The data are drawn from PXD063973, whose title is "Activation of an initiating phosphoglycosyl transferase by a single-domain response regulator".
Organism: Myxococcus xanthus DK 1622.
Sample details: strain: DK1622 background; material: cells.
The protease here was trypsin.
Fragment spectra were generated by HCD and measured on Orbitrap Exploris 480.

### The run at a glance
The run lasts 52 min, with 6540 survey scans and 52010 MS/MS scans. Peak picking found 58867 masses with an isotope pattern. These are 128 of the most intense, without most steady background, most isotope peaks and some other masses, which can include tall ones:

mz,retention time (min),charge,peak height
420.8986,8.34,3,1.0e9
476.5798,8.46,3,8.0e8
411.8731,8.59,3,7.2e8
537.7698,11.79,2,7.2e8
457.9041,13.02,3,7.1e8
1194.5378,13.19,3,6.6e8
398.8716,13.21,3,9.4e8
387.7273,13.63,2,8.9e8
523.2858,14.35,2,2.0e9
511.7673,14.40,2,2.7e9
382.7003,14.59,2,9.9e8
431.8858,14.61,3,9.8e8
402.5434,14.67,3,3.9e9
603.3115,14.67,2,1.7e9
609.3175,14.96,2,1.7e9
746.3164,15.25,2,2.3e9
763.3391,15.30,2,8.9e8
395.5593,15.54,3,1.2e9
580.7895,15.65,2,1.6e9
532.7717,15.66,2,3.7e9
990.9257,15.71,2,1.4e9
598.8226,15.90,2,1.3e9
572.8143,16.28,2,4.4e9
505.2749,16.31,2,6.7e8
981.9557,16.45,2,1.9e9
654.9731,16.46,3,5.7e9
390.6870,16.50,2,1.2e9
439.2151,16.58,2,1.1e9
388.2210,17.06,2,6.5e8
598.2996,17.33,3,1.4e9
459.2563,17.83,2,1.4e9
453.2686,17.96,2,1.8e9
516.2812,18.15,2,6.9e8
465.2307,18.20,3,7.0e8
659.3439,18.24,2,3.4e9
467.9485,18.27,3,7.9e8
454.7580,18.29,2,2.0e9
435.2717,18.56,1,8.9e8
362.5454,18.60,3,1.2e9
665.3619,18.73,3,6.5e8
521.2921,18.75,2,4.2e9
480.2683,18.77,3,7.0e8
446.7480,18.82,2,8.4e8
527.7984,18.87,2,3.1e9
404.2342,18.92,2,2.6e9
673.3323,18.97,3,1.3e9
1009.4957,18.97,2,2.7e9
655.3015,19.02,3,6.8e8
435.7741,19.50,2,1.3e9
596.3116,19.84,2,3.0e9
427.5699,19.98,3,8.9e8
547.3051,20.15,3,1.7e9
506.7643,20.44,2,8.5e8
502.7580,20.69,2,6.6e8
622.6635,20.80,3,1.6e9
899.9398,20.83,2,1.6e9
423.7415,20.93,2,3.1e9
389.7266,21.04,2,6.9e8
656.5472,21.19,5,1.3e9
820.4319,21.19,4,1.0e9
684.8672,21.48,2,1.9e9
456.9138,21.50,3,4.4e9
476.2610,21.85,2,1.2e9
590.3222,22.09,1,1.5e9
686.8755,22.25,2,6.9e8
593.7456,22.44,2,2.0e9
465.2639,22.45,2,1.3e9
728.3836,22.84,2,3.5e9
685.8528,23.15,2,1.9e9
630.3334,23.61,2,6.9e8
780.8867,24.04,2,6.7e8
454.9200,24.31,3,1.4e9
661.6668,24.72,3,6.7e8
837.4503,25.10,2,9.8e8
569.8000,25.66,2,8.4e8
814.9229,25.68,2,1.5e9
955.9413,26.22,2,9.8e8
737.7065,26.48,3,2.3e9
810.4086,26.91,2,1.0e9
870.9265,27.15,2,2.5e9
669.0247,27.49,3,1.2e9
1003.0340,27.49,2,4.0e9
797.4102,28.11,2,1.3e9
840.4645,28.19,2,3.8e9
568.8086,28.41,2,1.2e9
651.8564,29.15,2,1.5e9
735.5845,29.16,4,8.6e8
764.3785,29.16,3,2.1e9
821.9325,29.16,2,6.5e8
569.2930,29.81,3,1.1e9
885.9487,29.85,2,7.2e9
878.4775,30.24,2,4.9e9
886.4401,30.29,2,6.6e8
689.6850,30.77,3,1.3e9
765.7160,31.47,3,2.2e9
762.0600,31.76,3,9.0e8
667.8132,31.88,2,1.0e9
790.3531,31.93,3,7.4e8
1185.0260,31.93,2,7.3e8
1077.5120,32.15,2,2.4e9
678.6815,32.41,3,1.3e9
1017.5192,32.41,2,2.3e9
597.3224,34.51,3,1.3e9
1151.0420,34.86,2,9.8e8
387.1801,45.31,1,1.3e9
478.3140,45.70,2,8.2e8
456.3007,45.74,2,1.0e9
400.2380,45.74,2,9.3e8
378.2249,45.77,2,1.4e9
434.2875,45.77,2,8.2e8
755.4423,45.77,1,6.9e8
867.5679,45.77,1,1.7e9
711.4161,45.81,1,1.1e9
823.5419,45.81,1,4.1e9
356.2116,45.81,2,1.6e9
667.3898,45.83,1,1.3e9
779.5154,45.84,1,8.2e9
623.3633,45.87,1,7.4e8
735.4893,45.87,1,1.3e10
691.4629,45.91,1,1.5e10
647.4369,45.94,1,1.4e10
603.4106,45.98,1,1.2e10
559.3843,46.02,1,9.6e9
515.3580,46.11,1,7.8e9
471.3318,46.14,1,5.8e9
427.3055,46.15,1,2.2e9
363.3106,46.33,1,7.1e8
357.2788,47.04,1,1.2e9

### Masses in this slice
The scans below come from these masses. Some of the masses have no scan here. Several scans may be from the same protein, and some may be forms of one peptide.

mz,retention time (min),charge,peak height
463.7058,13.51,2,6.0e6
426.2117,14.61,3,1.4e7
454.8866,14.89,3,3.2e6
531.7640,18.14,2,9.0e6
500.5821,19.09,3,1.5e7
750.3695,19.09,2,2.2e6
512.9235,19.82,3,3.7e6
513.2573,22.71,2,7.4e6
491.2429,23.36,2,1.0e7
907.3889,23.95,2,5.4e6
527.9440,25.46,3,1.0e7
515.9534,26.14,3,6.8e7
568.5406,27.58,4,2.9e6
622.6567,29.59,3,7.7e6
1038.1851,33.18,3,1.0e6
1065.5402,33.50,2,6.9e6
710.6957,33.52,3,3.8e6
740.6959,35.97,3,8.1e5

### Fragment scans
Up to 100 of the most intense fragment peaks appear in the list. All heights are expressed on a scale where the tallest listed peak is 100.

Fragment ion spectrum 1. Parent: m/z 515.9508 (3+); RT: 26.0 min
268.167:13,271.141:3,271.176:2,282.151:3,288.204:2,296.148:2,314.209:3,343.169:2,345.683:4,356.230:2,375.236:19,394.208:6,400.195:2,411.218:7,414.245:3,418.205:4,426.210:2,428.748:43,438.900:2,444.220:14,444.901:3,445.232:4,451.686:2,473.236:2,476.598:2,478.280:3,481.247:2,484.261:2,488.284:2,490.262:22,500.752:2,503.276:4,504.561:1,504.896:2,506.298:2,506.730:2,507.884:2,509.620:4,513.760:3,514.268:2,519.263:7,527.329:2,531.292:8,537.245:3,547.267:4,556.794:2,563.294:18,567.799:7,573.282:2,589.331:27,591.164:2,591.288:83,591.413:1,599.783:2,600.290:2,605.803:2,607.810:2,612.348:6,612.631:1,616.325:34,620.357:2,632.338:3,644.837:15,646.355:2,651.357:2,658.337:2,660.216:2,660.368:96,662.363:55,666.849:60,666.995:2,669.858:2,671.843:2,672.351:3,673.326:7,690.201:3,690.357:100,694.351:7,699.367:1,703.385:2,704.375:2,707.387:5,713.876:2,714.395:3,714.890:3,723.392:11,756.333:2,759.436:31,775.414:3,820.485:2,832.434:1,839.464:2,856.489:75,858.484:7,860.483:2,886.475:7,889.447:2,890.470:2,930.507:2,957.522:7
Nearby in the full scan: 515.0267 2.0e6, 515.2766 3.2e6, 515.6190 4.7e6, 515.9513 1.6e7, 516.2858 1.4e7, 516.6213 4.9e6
Top candidate: RGETFVPVAVDSLR
Probability: 99%
Fragment ions: [(690.357, "b6"), (660.368, "y6"), (591.288, "b5"), (856.489, "y8"), (662.363, "a6"), (428.748, "y8(2+)"), (759.436, "y7"), (589.331, "y5"), (490.262, "y4"), (375.236, "y3"), (563.294, "a5"), (444.220, "b4"), (268.167, "PVA internal"), (886.475, "b8"), (858.484, "a8"), (673.326, "b6-NH3"), (957.522, "b9"), (394.208, "b7(2+)"), (345.683, "b6(2+)"), (672.351, "b6-H2O"), (478.280, "y9(2+)"), (839.464, "y8-NH3"), (426.210, "b4-H2O"), (288.204, "y2"), (473.236, "y4-NH3"), (296.148, "b5(2+)"), (573.282, "b5-H2O"), (343.169, "b3"), (271.176, "y2-NH3")]

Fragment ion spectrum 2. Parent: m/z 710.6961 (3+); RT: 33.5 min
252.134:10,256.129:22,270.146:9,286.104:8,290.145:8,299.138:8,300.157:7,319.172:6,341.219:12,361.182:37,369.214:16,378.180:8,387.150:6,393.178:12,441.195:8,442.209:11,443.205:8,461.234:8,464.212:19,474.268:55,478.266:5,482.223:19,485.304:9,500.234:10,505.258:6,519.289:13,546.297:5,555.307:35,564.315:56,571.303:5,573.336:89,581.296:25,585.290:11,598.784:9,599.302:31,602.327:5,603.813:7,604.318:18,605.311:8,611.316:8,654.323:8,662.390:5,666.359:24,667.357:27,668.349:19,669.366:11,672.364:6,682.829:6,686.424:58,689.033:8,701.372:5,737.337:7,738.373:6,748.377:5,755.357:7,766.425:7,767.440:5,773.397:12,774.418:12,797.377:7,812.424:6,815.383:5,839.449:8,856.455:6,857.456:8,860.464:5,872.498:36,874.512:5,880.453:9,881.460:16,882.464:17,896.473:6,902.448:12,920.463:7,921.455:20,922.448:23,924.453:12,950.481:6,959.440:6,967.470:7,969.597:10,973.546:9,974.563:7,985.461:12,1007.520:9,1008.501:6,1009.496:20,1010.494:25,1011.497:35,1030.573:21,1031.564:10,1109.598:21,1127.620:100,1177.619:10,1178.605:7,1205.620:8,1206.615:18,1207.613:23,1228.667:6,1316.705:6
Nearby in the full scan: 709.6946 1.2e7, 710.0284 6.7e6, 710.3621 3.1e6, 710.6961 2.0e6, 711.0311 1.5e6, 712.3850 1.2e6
Top candidate: ETPTAVSESTPGTWLVLADR
Probability: 99%
Fragment ions: [(1127.620, "y10"), (573.336, "y5"), (686.424, "y6"), (564.315, "y10(2+)"), (474.268, "y4"), (361.182, "y3"), (872.498, "y7"), (555.307, "y10-H2O(2+)"), (599.302, "b6"), (581.296, "b6-H2O"), (256.129, "TPG internal"), (1030.573, "y9"), (482.223, "b5-H2O"), (369.214, "PTAV internal"), (442.209, "PGTW internal"), (585.290, "PTAVSE internal"), (252.134, "PTA-H2O internal"), (500.234, "b5"), (973.546, "y8"), (270.146, "PTA internal"), (290.145, "y2"), (300.157, "a3"), (1228.667, "y11"), (815.383, "b8")]

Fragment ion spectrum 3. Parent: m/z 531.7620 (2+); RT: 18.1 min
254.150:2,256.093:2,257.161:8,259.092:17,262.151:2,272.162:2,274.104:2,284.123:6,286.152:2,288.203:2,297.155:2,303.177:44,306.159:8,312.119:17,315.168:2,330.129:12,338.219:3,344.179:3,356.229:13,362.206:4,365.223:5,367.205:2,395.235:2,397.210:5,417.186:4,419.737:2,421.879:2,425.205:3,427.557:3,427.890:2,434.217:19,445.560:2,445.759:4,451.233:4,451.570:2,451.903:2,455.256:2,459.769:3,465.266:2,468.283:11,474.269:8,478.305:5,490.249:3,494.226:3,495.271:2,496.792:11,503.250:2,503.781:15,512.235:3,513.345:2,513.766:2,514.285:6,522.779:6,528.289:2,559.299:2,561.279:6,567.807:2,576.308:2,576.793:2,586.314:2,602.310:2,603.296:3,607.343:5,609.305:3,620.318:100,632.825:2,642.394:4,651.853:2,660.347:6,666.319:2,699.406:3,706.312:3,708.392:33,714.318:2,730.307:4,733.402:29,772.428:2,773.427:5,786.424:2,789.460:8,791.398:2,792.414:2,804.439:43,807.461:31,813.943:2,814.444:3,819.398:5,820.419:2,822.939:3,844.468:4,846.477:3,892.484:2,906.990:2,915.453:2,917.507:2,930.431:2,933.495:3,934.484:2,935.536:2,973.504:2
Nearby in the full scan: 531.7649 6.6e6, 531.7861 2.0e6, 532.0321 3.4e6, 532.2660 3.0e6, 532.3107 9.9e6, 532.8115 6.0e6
Top candidate: EEALSVQMR
Probability: 90%
Fragment ions: [(620.318, "y5"), (804.439, "y7"), (733.402, "y6"), (434.217, "y3"), (259.092, "b2"), (312.119, "b3-H2O"), (330.129, "b3"), (306.159, "y2"), (512.235, "b5-H2O"), (603.296, "y5-NH3"), (425.205, "b4-H2O"), (315.168, "SVQ internal"), (602.310, "y5-H2O"), (367.205, "y6(2+)"), (254.150, "ALS-H2O internal"), (272.162, "ALS internal"), (297.155, "SVQ-H2O internal"), (786.424, "y7-H2O")]
Looks chimeric with: AGKVTELFAK, 2+, precursor 532.31. Ions: b3 257.161, b4 356.229, y4 478.305, y5 607.343, b7 699.406, y6 708.392, y7 807.461, b8 846.477, b9 917.507

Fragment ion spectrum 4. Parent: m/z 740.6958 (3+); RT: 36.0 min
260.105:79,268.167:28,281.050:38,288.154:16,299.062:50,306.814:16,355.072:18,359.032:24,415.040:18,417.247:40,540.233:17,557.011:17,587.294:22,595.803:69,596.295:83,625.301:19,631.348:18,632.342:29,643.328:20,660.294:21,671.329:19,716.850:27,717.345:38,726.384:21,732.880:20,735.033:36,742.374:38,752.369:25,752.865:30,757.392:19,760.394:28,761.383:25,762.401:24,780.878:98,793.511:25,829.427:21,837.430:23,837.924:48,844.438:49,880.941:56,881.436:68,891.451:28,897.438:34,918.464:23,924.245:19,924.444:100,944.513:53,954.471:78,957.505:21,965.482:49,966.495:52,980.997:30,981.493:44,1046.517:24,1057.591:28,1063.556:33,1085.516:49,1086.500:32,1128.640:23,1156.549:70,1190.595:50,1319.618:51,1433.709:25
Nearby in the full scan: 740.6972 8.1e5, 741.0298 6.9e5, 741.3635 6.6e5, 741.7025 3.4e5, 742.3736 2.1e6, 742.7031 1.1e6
Top candidate: GAMLSSLGALYAMGHEVDLER
Probability: 99%
Fragment ions: [(924.444, "y17(2+)"), (780.878, "y14(2+)"), (260.105, "b3"), (954.471, "y8"), (1156.549, "y10"), (881.436, "y16(2+)+i"), (880.941, "y16(2+)"), (1319.618, "y11"), (1085.516, "y9"), (981.493, "y18(2+)+i"), (417.247, "y3"), (742.374, "y6-H2O"), (735.033, "p-NH3(3+)"), (897.438, "y7"), (980.997, "y18(2+)"), (752.865, "y13(2+)+i"), (760.394, "y6"), (716.850, "y12(2+)"), (752.369, "y13(2+)"), (1046.517, "y19(2+)"), (837.430, "y15(2+)"), (660.294, "y11(2+)"), (631.348, "y5"), (288.154, "LSS internal")]

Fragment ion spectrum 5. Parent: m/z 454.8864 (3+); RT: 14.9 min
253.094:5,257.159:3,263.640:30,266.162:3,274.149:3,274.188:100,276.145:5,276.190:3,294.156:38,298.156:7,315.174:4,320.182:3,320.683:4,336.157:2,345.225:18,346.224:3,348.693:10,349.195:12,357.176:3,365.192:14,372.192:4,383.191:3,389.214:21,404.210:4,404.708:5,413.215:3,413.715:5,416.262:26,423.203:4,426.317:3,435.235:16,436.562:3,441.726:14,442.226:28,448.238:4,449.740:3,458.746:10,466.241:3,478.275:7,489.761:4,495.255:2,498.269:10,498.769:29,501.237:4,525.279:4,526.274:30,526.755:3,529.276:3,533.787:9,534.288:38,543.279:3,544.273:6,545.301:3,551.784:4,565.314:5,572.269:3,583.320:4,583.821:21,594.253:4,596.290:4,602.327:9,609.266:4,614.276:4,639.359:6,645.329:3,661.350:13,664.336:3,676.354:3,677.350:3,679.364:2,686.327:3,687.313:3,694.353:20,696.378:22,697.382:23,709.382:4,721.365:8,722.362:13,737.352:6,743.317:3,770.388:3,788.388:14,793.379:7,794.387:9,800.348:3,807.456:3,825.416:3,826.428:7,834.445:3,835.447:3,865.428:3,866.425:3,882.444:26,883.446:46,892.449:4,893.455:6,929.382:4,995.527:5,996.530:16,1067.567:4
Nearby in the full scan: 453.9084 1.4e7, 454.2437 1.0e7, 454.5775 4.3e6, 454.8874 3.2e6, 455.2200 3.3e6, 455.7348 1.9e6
Top candidate: EMWKGEGEAVAR
Probability: 90%
Fragment ions: [(416.262, "y4"), (345.225, "y3"), (788.388, "y8"), (458.746, "y9(2+)"), (602.327, "y6"), (614.276, "b5-H2O"), (551.784, "y10(2+)"), (929.382, "b8-H2O"), (800.348, "b7-H2O"), (770.388, "y8-H2O"), (543.279, "y10-NH3(2+)"), (545.301, "y5"), (743.317, "b6-H2O"), (449.740, "y9-H2O(2+)"), (357.176, "y7-H2O(2+)")]
Looks chimeric with: GHVALGEGLHDVR, 3+, precursor 453.91. Ions: y2 274.188, b3 294.156, b4 365.192, y3 389.214, b5 478.275, y4 526.274, y5 639.359, b7 664.336, y6 696.378, b8 721.365, y7 825.416, b9 834.445, y8 882.444, y9 995.527

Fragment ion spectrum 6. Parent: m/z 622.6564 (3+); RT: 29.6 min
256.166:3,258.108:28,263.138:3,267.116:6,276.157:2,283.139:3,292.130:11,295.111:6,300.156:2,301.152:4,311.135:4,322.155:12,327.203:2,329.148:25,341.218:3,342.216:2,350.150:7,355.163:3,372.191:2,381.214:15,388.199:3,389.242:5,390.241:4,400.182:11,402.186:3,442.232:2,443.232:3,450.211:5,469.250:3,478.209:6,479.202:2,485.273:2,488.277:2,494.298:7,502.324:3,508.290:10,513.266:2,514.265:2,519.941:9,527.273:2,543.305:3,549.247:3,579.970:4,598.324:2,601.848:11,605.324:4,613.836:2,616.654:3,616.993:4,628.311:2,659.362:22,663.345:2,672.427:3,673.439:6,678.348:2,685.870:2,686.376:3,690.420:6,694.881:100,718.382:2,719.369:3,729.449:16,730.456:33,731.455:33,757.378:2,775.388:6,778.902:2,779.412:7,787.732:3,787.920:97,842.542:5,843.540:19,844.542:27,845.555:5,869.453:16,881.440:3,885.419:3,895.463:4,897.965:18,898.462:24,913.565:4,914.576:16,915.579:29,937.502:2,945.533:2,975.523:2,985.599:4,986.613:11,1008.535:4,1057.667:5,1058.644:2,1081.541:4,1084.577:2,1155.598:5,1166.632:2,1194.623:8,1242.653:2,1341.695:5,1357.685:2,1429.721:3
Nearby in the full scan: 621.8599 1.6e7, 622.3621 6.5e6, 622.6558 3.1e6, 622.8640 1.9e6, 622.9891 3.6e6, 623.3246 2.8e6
Top candidate: AGYWADNLREPVLFSK
Probability: 99%
Fragment ions: [(694.881, "y12(2+)"), (787.920, "y13(2+)"), (898.462, "y15(2+)+i"), (659.362, "y11(2+)"), (897.965, "y15(2+)"), (869.453, "y14(2+)"), (381.214, "y3"), (601.848, "y10(2+)"), (292.130, "b3"), (494.298, "y4"), (779.412, "y13-NH3(2+)"), (478.209, "b4"), (690.420, "y6"), (450.211, "a4"), (616.993, "p-H2O(3+)+i"), (579.970, "y14(3+)"), (616.654, "p-H2O(3+)"), (686.376, "y12-H2O(2+)+i"), (549.247, "b5"), (685.870, "y12-H2O(2+)")]
Looks chimeric with: ADAAALGGLILEK, 2+, precursor 621.36. Ions: b3 258.108, y2 276.157, b4 329.148, y3 389.242, b5 400.182, y4 502.324, b6 513.266, y6 672.427, y7 729.449, y8 842.542

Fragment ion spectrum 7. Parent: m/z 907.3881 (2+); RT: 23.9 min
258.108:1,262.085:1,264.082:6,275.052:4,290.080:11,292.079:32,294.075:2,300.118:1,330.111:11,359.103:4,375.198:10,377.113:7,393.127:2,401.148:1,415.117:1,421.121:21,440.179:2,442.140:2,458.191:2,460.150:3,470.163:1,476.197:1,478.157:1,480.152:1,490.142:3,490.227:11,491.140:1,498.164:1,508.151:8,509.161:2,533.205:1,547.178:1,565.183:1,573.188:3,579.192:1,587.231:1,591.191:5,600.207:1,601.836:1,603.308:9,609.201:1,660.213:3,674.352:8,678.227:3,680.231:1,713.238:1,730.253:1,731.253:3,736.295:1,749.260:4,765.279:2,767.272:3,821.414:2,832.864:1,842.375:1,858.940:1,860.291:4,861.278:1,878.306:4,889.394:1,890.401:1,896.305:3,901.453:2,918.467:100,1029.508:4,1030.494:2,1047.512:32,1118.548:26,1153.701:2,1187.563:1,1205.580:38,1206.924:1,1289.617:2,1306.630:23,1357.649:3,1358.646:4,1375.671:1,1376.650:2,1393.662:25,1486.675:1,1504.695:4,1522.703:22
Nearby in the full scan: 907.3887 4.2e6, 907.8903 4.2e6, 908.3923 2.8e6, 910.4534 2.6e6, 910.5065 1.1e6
Top candidate: MC[Carbamidomethyl]ESTSAEPFALDEAR
Probability: 99%
Fragment ions: [(918.467, "y8"), (1205.580, "y11"), (1047.512, "y9"), (292.079, "b2"), (1118.548, "y10"), (1393.662, "y13"), (1306.630, "y12"), (1522.703, "y14"), (421.121, "b3"), (290.080, "C[Carbamidomethyl]E internal"), (490.227, "y4"), (375.198, "y3"), (603.308, "y5"), (674.352, "y6"), (508.151, "b4"), (377.113, "C[Carbamidomethyl]ES internal"), (264.082, "a2"), (591.191, "b5-H2O"), (1029.508, "y9-H2O"), (359.103, "C[Carbamidomethyl]ES-H2O internal"), (878.306, "b8-H2O"), (1504.695, "y14-H2O"), (749.260, "b7-H2O"), (490.142, "b4-H2O"), (678.227, "b6-H2O"), (896.305, "b8"), (767.272, "b7"), (821.414, "y7"), (1030.494, "y9-NH3"), (393.127, "a3"), (1187.563, "y11-H2O"), (478.157, "C[Carbamidomethyl]EST internal"), (832.864, "y15-H2O(2+)"), (262.085, "C[Carbamidomethyl]E-CO internal"), (609.201, "b5")]

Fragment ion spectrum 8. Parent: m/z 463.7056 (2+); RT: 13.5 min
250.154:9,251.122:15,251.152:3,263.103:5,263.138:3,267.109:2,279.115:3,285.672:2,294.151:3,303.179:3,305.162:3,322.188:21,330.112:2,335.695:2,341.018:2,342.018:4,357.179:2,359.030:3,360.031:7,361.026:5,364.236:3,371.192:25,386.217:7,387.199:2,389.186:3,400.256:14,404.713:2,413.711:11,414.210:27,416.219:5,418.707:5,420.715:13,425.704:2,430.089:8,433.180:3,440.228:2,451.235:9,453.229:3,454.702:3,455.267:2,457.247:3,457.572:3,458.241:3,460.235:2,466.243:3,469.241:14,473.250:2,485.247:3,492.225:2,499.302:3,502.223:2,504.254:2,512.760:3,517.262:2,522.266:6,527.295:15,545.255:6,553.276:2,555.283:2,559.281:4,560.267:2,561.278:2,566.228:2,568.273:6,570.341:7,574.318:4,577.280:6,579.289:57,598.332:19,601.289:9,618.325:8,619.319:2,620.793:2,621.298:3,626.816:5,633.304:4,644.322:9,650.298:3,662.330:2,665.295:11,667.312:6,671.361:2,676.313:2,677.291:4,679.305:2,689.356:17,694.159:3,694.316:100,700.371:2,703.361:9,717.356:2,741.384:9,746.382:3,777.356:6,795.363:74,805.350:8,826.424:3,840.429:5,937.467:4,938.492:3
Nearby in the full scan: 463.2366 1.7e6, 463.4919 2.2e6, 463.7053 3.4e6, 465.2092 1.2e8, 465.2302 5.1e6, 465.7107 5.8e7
Top candidate: MTDGAEFR
Probability: 99%
Fragment ions: [(694.316, "y6"), (795.363, "y7"), (579.289, "y5"), (322.188, "y2"), (451.235, "y3"), (522.266, "y4"), (777.356, "y7-H2O"), (677.291, "y6-NH3"), (305.162, "y2-NH3"), (454.702, "p-H2O(2+)"), (504.254, "y4-H2O"), (561.278, "y5-H2O"), (330.112, "b3-H2O")]
Looks chimeric with: ARGELAVESPHEVEQAK, 4+, precursor 463.24. Ions: b4 414.210, b5 527.295, y5 574.318, b6 598.332, y6 703.361

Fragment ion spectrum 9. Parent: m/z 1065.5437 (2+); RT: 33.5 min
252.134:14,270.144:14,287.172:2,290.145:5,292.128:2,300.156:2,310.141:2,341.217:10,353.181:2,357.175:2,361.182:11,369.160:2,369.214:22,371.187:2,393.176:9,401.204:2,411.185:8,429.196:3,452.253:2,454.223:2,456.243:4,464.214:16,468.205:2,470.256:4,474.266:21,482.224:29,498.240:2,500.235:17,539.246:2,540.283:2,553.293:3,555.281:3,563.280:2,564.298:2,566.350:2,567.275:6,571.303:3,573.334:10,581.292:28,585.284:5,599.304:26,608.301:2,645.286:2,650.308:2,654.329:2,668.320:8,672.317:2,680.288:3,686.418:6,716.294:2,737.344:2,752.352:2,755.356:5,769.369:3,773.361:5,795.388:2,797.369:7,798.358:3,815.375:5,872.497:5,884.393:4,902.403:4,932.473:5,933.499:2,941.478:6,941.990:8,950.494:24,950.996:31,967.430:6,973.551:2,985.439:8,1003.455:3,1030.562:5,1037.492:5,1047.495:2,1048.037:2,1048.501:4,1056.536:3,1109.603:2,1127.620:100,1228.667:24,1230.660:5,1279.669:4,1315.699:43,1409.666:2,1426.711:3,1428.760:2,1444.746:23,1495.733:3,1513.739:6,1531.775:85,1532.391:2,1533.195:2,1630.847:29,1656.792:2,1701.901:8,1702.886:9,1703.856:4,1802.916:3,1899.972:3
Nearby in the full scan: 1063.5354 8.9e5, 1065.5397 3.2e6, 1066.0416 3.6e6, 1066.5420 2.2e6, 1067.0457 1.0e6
Same neutral mass as scan 2, at another charge and at about the same time. Shared peaks include that scan's y4, y5, y6, y7, y8, y9, y10 and y11.
Top candidate: ETPTAVSESTPGTWLVLADR
Probability: 99%
Fragment ions: [(1127.620, "y10"), (1531.775, "y14"), (1315.699, "y12"), (950.996, "y18(2+)+i"), (482.224, "b5-H2O"), (1630.847, "y15"), (581.292, "b6-H2O"), (599.304, "b6"), (950.494, "y18(2+)"), (1228.667, "y11"), (1444.746, "y13"), (369.214, "PTAV internal"), (474.266, "y4"), (500.235, "b5"), (252.134, "PTA-H2O internal"), (270.144, "PTA internal"), (361.182, "y3"), (573.334, "y5"), (941.990, "y18-NH3(2+)"), (668.320, "b7-H2O"), (411.185, "b4-H2O"), (985.439, "b10-H2O"), (797.369, "b8-H2O"), (686.418, "y6"), (941.478, "y18-H2O(2+)"), (872.497, "y7"), (1030.562, "y9"), (585.284, "PTAVSE internal"), (290.145, "y2"), (815.375, "b8"), (456.243, "PTAVS internal"), (902.403, "b9"), (884.393, "b9-H2O"), (1003.455, "b10"), (1802.916, "y17"), (1899.972, "y18"), (571.303, "a6"), (1056.536, "p-H2O(2+)"), (429.196, "b4"), (357.175, "TPGT internal"), (401.204, "a4"), (1109.603, "y10-H2O"), (973.551, "y8"), (1656.792, "b16"), (310.141, "b3-H2O"), (300.156, "a3")]

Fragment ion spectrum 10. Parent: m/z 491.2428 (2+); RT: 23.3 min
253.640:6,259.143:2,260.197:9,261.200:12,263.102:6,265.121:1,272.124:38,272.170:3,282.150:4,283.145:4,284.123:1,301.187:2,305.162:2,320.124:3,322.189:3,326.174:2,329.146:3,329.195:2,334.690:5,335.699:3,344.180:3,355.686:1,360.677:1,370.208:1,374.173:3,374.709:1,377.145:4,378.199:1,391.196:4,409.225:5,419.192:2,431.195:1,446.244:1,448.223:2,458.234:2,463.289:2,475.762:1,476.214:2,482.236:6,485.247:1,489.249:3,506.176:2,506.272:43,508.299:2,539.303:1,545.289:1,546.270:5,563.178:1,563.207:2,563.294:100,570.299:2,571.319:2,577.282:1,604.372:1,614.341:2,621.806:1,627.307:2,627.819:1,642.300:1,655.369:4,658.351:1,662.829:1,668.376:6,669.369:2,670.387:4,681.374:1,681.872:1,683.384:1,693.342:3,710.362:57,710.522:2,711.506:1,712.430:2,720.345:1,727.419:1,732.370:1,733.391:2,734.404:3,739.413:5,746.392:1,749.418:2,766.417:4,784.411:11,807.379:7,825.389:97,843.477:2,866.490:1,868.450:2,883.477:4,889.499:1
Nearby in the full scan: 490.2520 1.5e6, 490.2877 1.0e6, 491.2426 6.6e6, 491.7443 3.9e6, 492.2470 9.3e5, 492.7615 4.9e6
Top candidate: GVDFGPSFR
Probability: 99%
Fragment ions: [(563.294, "y5"), (825.389, "y7"), (710.362, "y6"), (506.272, "y4"), (272.124, "b3"), (253.640, "y4(2+)"), (482.236, "p-H2O(2+)"), (263.102, "DF internal"), (546.270, "y5-NH3"), (409.225, "y3"), (282.150, "y5(2+)"), (391.196, "a4"), (489.249, "y4-NH3"), (693.342, "y6-NH3"), (322.189, "y2"), (320.124, "DFG internal"), (448.223, "a5"), (476.214, "b5"), (305.162, "y2-NH3"), (419.192, "b4"), (355.686, "y6(2+)"), (545.289, "y5-H2O")]

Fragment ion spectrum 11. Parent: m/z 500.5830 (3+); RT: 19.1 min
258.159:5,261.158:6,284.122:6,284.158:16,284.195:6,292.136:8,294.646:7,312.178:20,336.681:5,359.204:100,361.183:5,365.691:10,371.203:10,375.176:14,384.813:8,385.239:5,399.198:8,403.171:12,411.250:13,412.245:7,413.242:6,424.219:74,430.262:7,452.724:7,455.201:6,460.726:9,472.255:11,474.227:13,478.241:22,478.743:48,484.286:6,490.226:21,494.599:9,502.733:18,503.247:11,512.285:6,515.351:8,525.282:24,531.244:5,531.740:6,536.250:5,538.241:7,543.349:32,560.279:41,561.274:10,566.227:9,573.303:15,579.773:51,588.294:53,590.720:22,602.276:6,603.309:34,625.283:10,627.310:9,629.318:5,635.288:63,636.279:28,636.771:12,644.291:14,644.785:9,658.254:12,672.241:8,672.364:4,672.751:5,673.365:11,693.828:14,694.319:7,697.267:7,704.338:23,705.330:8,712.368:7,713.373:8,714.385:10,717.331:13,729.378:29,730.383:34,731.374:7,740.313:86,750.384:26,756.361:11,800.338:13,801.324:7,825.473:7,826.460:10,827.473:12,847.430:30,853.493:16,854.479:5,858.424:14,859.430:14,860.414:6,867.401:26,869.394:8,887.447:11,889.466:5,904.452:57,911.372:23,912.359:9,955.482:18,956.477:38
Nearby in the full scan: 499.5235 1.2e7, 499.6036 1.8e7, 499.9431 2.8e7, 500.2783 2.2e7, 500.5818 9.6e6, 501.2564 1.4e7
Top candidate: LVEPGHYMVDPSR
Probability: 99%
Fragment ions: [(359.204, "y3"), (635.288, "y11-H2O(2+)"), (579.773, "y10(2+)"), (867.401, "y7"), (704.338, "y6"), (502.733, "y8(2+)"), (573.303, "y5"), (644.291, "y11(2+)"), (693.828, "y12(2+)"), (474.227, "y4"), (284.122, "EPG internal"), (455.201, "PGHY internal"), (531.244, "y9(2+)")]
Looks chimeric with: KLSTLPEGFNVHR, 3+, precursor 499.94. Ions: y2 312.178, b4 430.262, b5 543.349, y6 729.378, b8 826.460, y7 858.424

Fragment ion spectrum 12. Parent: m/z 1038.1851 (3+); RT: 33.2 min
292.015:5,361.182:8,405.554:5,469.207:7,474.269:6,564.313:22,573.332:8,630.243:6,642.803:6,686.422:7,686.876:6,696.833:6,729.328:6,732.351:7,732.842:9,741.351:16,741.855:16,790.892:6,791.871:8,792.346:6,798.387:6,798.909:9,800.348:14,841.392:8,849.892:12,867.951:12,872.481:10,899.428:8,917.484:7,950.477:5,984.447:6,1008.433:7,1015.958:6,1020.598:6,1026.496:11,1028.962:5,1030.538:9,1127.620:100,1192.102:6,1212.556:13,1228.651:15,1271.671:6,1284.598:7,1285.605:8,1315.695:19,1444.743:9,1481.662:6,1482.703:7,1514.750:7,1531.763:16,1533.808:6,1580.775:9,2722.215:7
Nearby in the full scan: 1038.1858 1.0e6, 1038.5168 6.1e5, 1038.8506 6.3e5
Top candidate: VDWQEAPRETPTAVSESTPGTWLVLADR isolated at M+1
Probability: 90%
Fragment ions: [(1127.620, "y10"), (564.313, "y10(2+)"), (1315.695, "y12"), (741.855, "b13(2+)+i"), (741.351, "b13(2+)"), (1531.763, "y14"), (1228.651, "y11"), (1212.556, "b10"), (732.842, "b13-NH3(2+)"), (1444.743, "y13"), (1580.775, "b14"), (361.182, "y3"), (573.332, "y5"), (1514.750, "y14-NH3"), (732.351, "b13-H2O(2+)"), (686.422, "y6"), (474.269, "y4"), (729.328, "b6"), (984.447, "b18-NH3(2+)"), (1192.102, "y22(2+)"), (790.892, "b14(2+)"), (696.833, "b12-H2O(2+)"), (950.477, "y18(2+)")]

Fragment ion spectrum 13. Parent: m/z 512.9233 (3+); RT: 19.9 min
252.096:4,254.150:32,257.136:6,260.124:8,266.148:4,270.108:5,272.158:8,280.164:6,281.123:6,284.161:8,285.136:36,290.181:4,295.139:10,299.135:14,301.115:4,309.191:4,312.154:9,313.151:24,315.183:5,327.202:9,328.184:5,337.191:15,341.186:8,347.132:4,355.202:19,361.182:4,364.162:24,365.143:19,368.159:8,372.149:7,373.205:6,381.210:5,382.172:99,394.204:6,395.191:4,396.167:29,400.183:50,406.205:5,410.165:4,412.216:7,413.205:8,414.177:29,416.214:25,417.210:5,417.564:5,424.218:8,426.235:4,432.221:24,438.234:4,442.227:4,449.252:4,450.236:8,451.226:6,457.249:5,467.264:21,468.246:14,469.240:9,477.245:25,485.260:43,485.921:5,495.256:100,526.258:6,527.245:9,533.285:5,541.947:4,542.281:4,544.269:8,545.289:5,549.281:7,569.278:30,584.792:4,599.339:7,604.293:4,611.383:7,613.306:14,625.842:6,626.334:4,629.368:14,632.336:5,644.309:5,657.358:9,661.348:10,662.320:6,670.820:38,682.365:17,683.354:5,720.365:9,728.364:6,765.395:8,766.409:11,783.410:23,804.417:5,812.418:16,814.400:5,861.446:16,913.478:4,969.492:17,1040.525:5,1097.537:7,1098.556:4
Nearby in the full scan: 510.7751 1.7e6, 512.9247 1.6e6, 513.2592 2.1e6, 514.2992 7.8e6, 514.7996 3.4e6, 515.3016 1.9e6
Top candidate: PVDGAGAWTLHAEGR
Probability: 99%
Fragment ions: [(670.820, "y13(2+)"), (569.278, "y5"), (432.221, "y4"), (783.410, "y7"), (682.365, "y6"), (969.492, "y8"), (613.306, "y12(2+)"), (312.154, "b3"), (720.365, "y14(2+)"), (765.395, "y7-H2O"), (284.161, "a3"), (544.269, "b11-H2O(2+)"), (549.281, "y10(2+)"), (1097.537, "y10"), (662.320, "y13-NH3(2+)"), (1040.525, "y9"), (644.309, "b13-H2O(2+)"), (361.182, "y3"), (584.792, "y11(2+)"), (604.293, "y12-H2O(2+)")]

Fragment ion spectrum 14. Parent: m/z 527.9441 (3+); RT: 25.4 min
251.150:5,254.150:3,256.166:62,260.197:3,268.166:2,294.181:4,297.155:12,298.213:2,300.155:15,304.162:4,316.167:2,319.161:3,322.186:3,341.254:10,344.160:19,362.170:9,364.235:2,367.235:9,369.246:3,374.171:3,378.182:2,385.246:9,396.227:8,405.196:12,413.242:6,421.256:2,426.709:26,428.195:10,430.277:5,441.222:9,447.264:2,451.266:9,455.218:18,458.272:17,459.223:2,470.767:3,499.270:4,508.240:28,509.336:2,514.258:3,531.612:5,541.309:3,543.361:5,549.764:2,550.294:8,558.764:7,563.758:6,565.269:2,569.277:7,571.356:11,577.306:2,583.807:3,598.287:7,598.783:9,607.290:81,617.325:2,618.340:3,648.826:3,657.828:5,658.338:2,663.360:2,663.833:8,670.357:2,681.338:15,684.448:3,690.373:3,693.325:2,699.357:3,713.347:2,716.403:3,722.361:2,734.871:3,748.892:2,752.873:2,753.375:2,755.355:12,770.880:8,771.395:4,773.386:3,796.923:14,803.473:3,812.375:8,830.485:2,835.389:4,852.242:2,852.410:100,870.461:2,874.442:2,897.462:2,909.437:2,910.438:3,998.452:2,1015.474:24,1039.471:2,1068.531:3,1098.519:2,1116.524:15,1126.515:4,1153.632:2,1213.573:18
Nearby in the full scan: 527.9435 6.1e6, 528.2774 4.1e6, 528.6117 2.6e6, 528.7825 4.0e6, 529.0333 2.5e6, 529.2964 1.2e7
Top candidate: LAALPTYPWQHER
Probability: 99%
Fragment ions: [(852.410, "y6"), (607.290, "y9(2+)"), (256.166, "b3"), (508.240, "y7(2+)"), (426.709, "y6(2+)"), (1015.474, "y7"), (344.160, "PTY-H2O internal"), (1213.573, "y9"), (1116.524, "y8"), (755.355, "y5"), (341.254, "a4"), (441.222, "y3"), (598.783, "y9-NH3(2+)"), (362.170, "PTY internal"), (663.833, "y10(2+)"), (598.287, "y9-H2O(2+)"), (558.764, "y8(2+)"), (569.277, "y4"), (304.162, "y2"), (835.389, "y6-NH3"), (369.246, "b4"), (734.871, "y12(2+)"), (699.357, "y11(2+)"), (378.182, "y5(2+)"), (1098.519, "y8-H2O"), (549.764, "y8-H2O(2+)"), (459.223, "PTYP internal"), (998.452, "y7-NH3")]

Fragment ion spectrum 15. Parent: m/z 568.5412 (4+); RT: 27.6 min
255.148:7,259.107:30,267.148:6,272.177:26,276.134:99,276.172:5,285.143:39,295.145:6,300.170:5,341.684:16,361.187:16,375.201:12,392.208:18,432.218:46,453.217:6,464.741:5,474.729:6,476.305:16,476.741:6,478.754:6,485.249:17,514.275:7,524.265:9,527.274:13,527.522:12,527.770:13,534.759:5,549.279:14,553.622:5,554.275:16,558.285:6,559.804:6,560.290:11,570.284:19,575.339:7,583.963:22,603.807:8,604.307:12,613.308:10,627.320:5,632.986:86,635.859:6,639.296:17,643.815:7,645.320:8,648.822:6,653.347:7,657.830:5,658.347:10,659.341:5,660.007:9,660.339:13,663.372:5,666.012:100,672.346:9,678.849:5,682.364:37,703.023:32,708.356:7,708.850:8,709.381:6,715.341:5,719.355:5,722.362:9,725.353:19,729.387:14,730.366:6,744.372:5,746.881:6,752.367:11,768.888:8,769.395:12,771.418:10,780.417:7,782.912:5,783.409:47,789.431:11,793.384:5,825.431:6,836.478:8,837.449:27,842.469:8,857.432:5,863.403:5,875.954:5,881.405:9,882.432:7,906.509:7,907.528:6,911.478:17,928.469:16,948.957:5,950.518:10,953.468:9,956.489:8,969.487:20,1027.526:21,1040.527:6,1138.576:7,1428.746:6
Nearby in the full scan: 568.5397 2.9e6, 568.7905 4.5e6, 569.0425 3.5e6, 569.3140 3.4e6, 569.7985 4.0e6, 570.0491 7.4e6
Compared with scan 13, this peptide measures about 734.39 Da heavier. Shared peaks include that scan's y3, y4, y6, y7, y8, y9, y10(2+) and y12(2+).
Top candidate: FQVFGRPVDGAGAWTLHAEGR
Probability: 99%
Fragment ions: [(666.012, "y19(3+)"), (276.134, "b2"), (632.986, "y18(3+)"), (783.409, "y7"), (432.218, "y4"), (285.143, "y5(2+)"), (682.364, "y6"), (259.107, "b2-NH3"), (583.963, "y17(3+)"), (969.487, "y8"), (392.208, "y7(2+)"), (485.249, "y8(2+)"), (361.187, "y3"), (341.684, "y6(2+)"), (549.279, "y10(2+)"), (604.307, "y12-H2O(2+)"), (375.201, "b3"), (769.395, "y15(2+)+i"), (613.308, "y12(2+)"), (768.888, "y15(2+)"), (476.741, "y8-NH3(2+)"), (1040.527, "y9")]
Looks chimeric with: GRPLDEGVEIDFAMR, 3+, precursor 568.95. Ions: y4 524.265, y5 639.296, b7 725.353, b9 953.468

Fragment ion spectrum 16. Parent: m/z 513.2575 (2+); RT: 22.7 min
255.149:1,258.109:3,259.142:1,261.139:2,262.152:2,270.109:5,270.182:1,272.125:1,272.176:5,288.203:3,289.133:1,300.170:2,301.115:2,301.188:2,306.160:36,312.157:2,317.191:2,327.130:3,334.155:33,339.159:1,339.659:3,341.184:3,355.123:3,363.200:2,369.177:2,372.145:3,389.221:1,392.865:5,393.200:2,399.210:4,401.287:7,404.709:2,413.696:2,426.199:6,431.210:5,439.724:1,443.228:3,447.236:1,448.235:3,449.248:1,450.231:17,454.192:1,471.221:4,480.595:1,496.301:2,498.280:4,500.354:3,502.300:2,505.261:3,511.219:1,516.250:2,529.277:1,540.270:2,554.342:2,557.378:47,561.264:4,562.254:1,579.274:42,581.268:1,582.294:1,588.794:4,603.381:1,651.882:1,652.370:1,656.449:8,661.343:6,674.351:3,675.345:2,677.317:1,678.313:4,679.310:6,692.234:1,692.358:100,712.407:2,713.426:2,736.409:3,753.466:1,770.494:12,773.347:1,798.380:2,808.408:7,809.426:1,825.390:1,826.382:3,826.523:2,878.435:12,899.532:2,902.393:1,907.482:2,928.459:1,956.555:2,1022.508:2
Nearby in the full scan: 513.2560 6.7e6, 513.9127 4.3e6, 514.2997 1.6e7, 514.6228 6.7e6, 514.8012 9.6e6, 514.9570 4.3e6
Top candidate: FWIESSTR
Probability: 99%
Fragment ions: [(692.358, "y6"), (579.274, "y5"), (306.160, "a2"), (334.155, "b2"), (450.231, "y4"), (878.435, "y7"), (272.176, "WI-CO internal"), (431.210, "y7-NH3(2+)"), (561.264, "y5-H2O"), (674.351, "y6-H2O"), (363.200, "y3"), (300.170, "WI internal"), (447.236, "b3"), (259.142, "y2-NH3"), (439.724, "y7(2+)")]
Looks chimeric with: EAYPGDVFYVHSR, 3+, precursor 513.91. Ions: y2 262.152, y3 399.210, y4 498.280, y5 661.343, y6 808.408, y7 907.482, y8 1022.508

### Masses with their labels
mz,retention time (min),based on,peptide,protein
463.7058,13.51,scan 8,MTDGAEFR,Polyketide synthase (Q1D3S7)
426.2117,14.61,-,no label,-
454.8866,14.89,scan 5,EMWKGEGEAVAR,Polyketide synthase (Q1D3S7)
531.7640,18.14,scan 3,EEALSVQMR,Polyketide synthase (Q1D3S7)
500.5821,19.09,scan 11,LVEPGHYMVDPSR,Polyketide synthase (Q1D3S7)
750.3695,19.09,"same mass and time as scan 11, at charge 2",LVEPGHYMVDPSR,Polyketide synthase (Q1D3S7)
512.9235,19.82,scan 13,PVDGAGAWTLHAEGR,Polyketide synthase (Q1D3S7)
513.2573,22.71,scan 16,FWIESSTR,Polyketide synthase (Q1D3S7)
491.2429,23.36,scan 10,GVDFGPSFR,Polyketide synthase (Q1D3S7)
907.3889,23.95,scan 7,MC[Carbamidomethyl]ESTSAEPFALDEAR,Polyketide synthase (Q1D3S7)
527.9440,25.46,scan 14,LAALPTYPWQHER,Polyketide synthase (Q1D3S7)
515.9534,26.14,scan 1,RGETFVPVAVDSLR,Polyketide synthase (Q1D3S7)
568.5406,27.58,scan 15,FQVFGRPVDGAGAWTLHAEGR,Polyketide synthase (Q1D3S7)
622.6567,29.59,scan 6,AGYWADNLREPVLFSK,Polyketide synthase (Q1D3S7)
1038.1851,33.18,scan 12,VDWQEAPRETPTAVSESTPGTWLVLADR isolated at M+1,Polyketide synthase (Q1D3S7)
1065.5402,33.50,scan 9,ETPTAVSESTPGTWLVLADR,Polyketide synthase (Q1D3S7)
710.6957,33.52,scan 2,ETPTAVSESTPGTWLVLADR,Polyketide synthase (Q1D3S7)
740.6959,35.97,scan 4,GAMLSSLGALYAMGHEVDLER,Polyketide synthase (Q1D3S7)

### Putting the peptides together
- Scans 1, 2, 3, 4, 5, 6, 7, 8, 9, 10, 11, 12, 13, 14, 15 and 16: 15 peptides of Polyketide synthase (MXAN_4528, Q1D3S7). These scans cover residues 796-819, 870-890, 898-918, 1007-1015, 1026-1062, 1082-1090, 1094-1105, 1142-1155, 1224-1251 and 1280-1292 of its 1857 residues.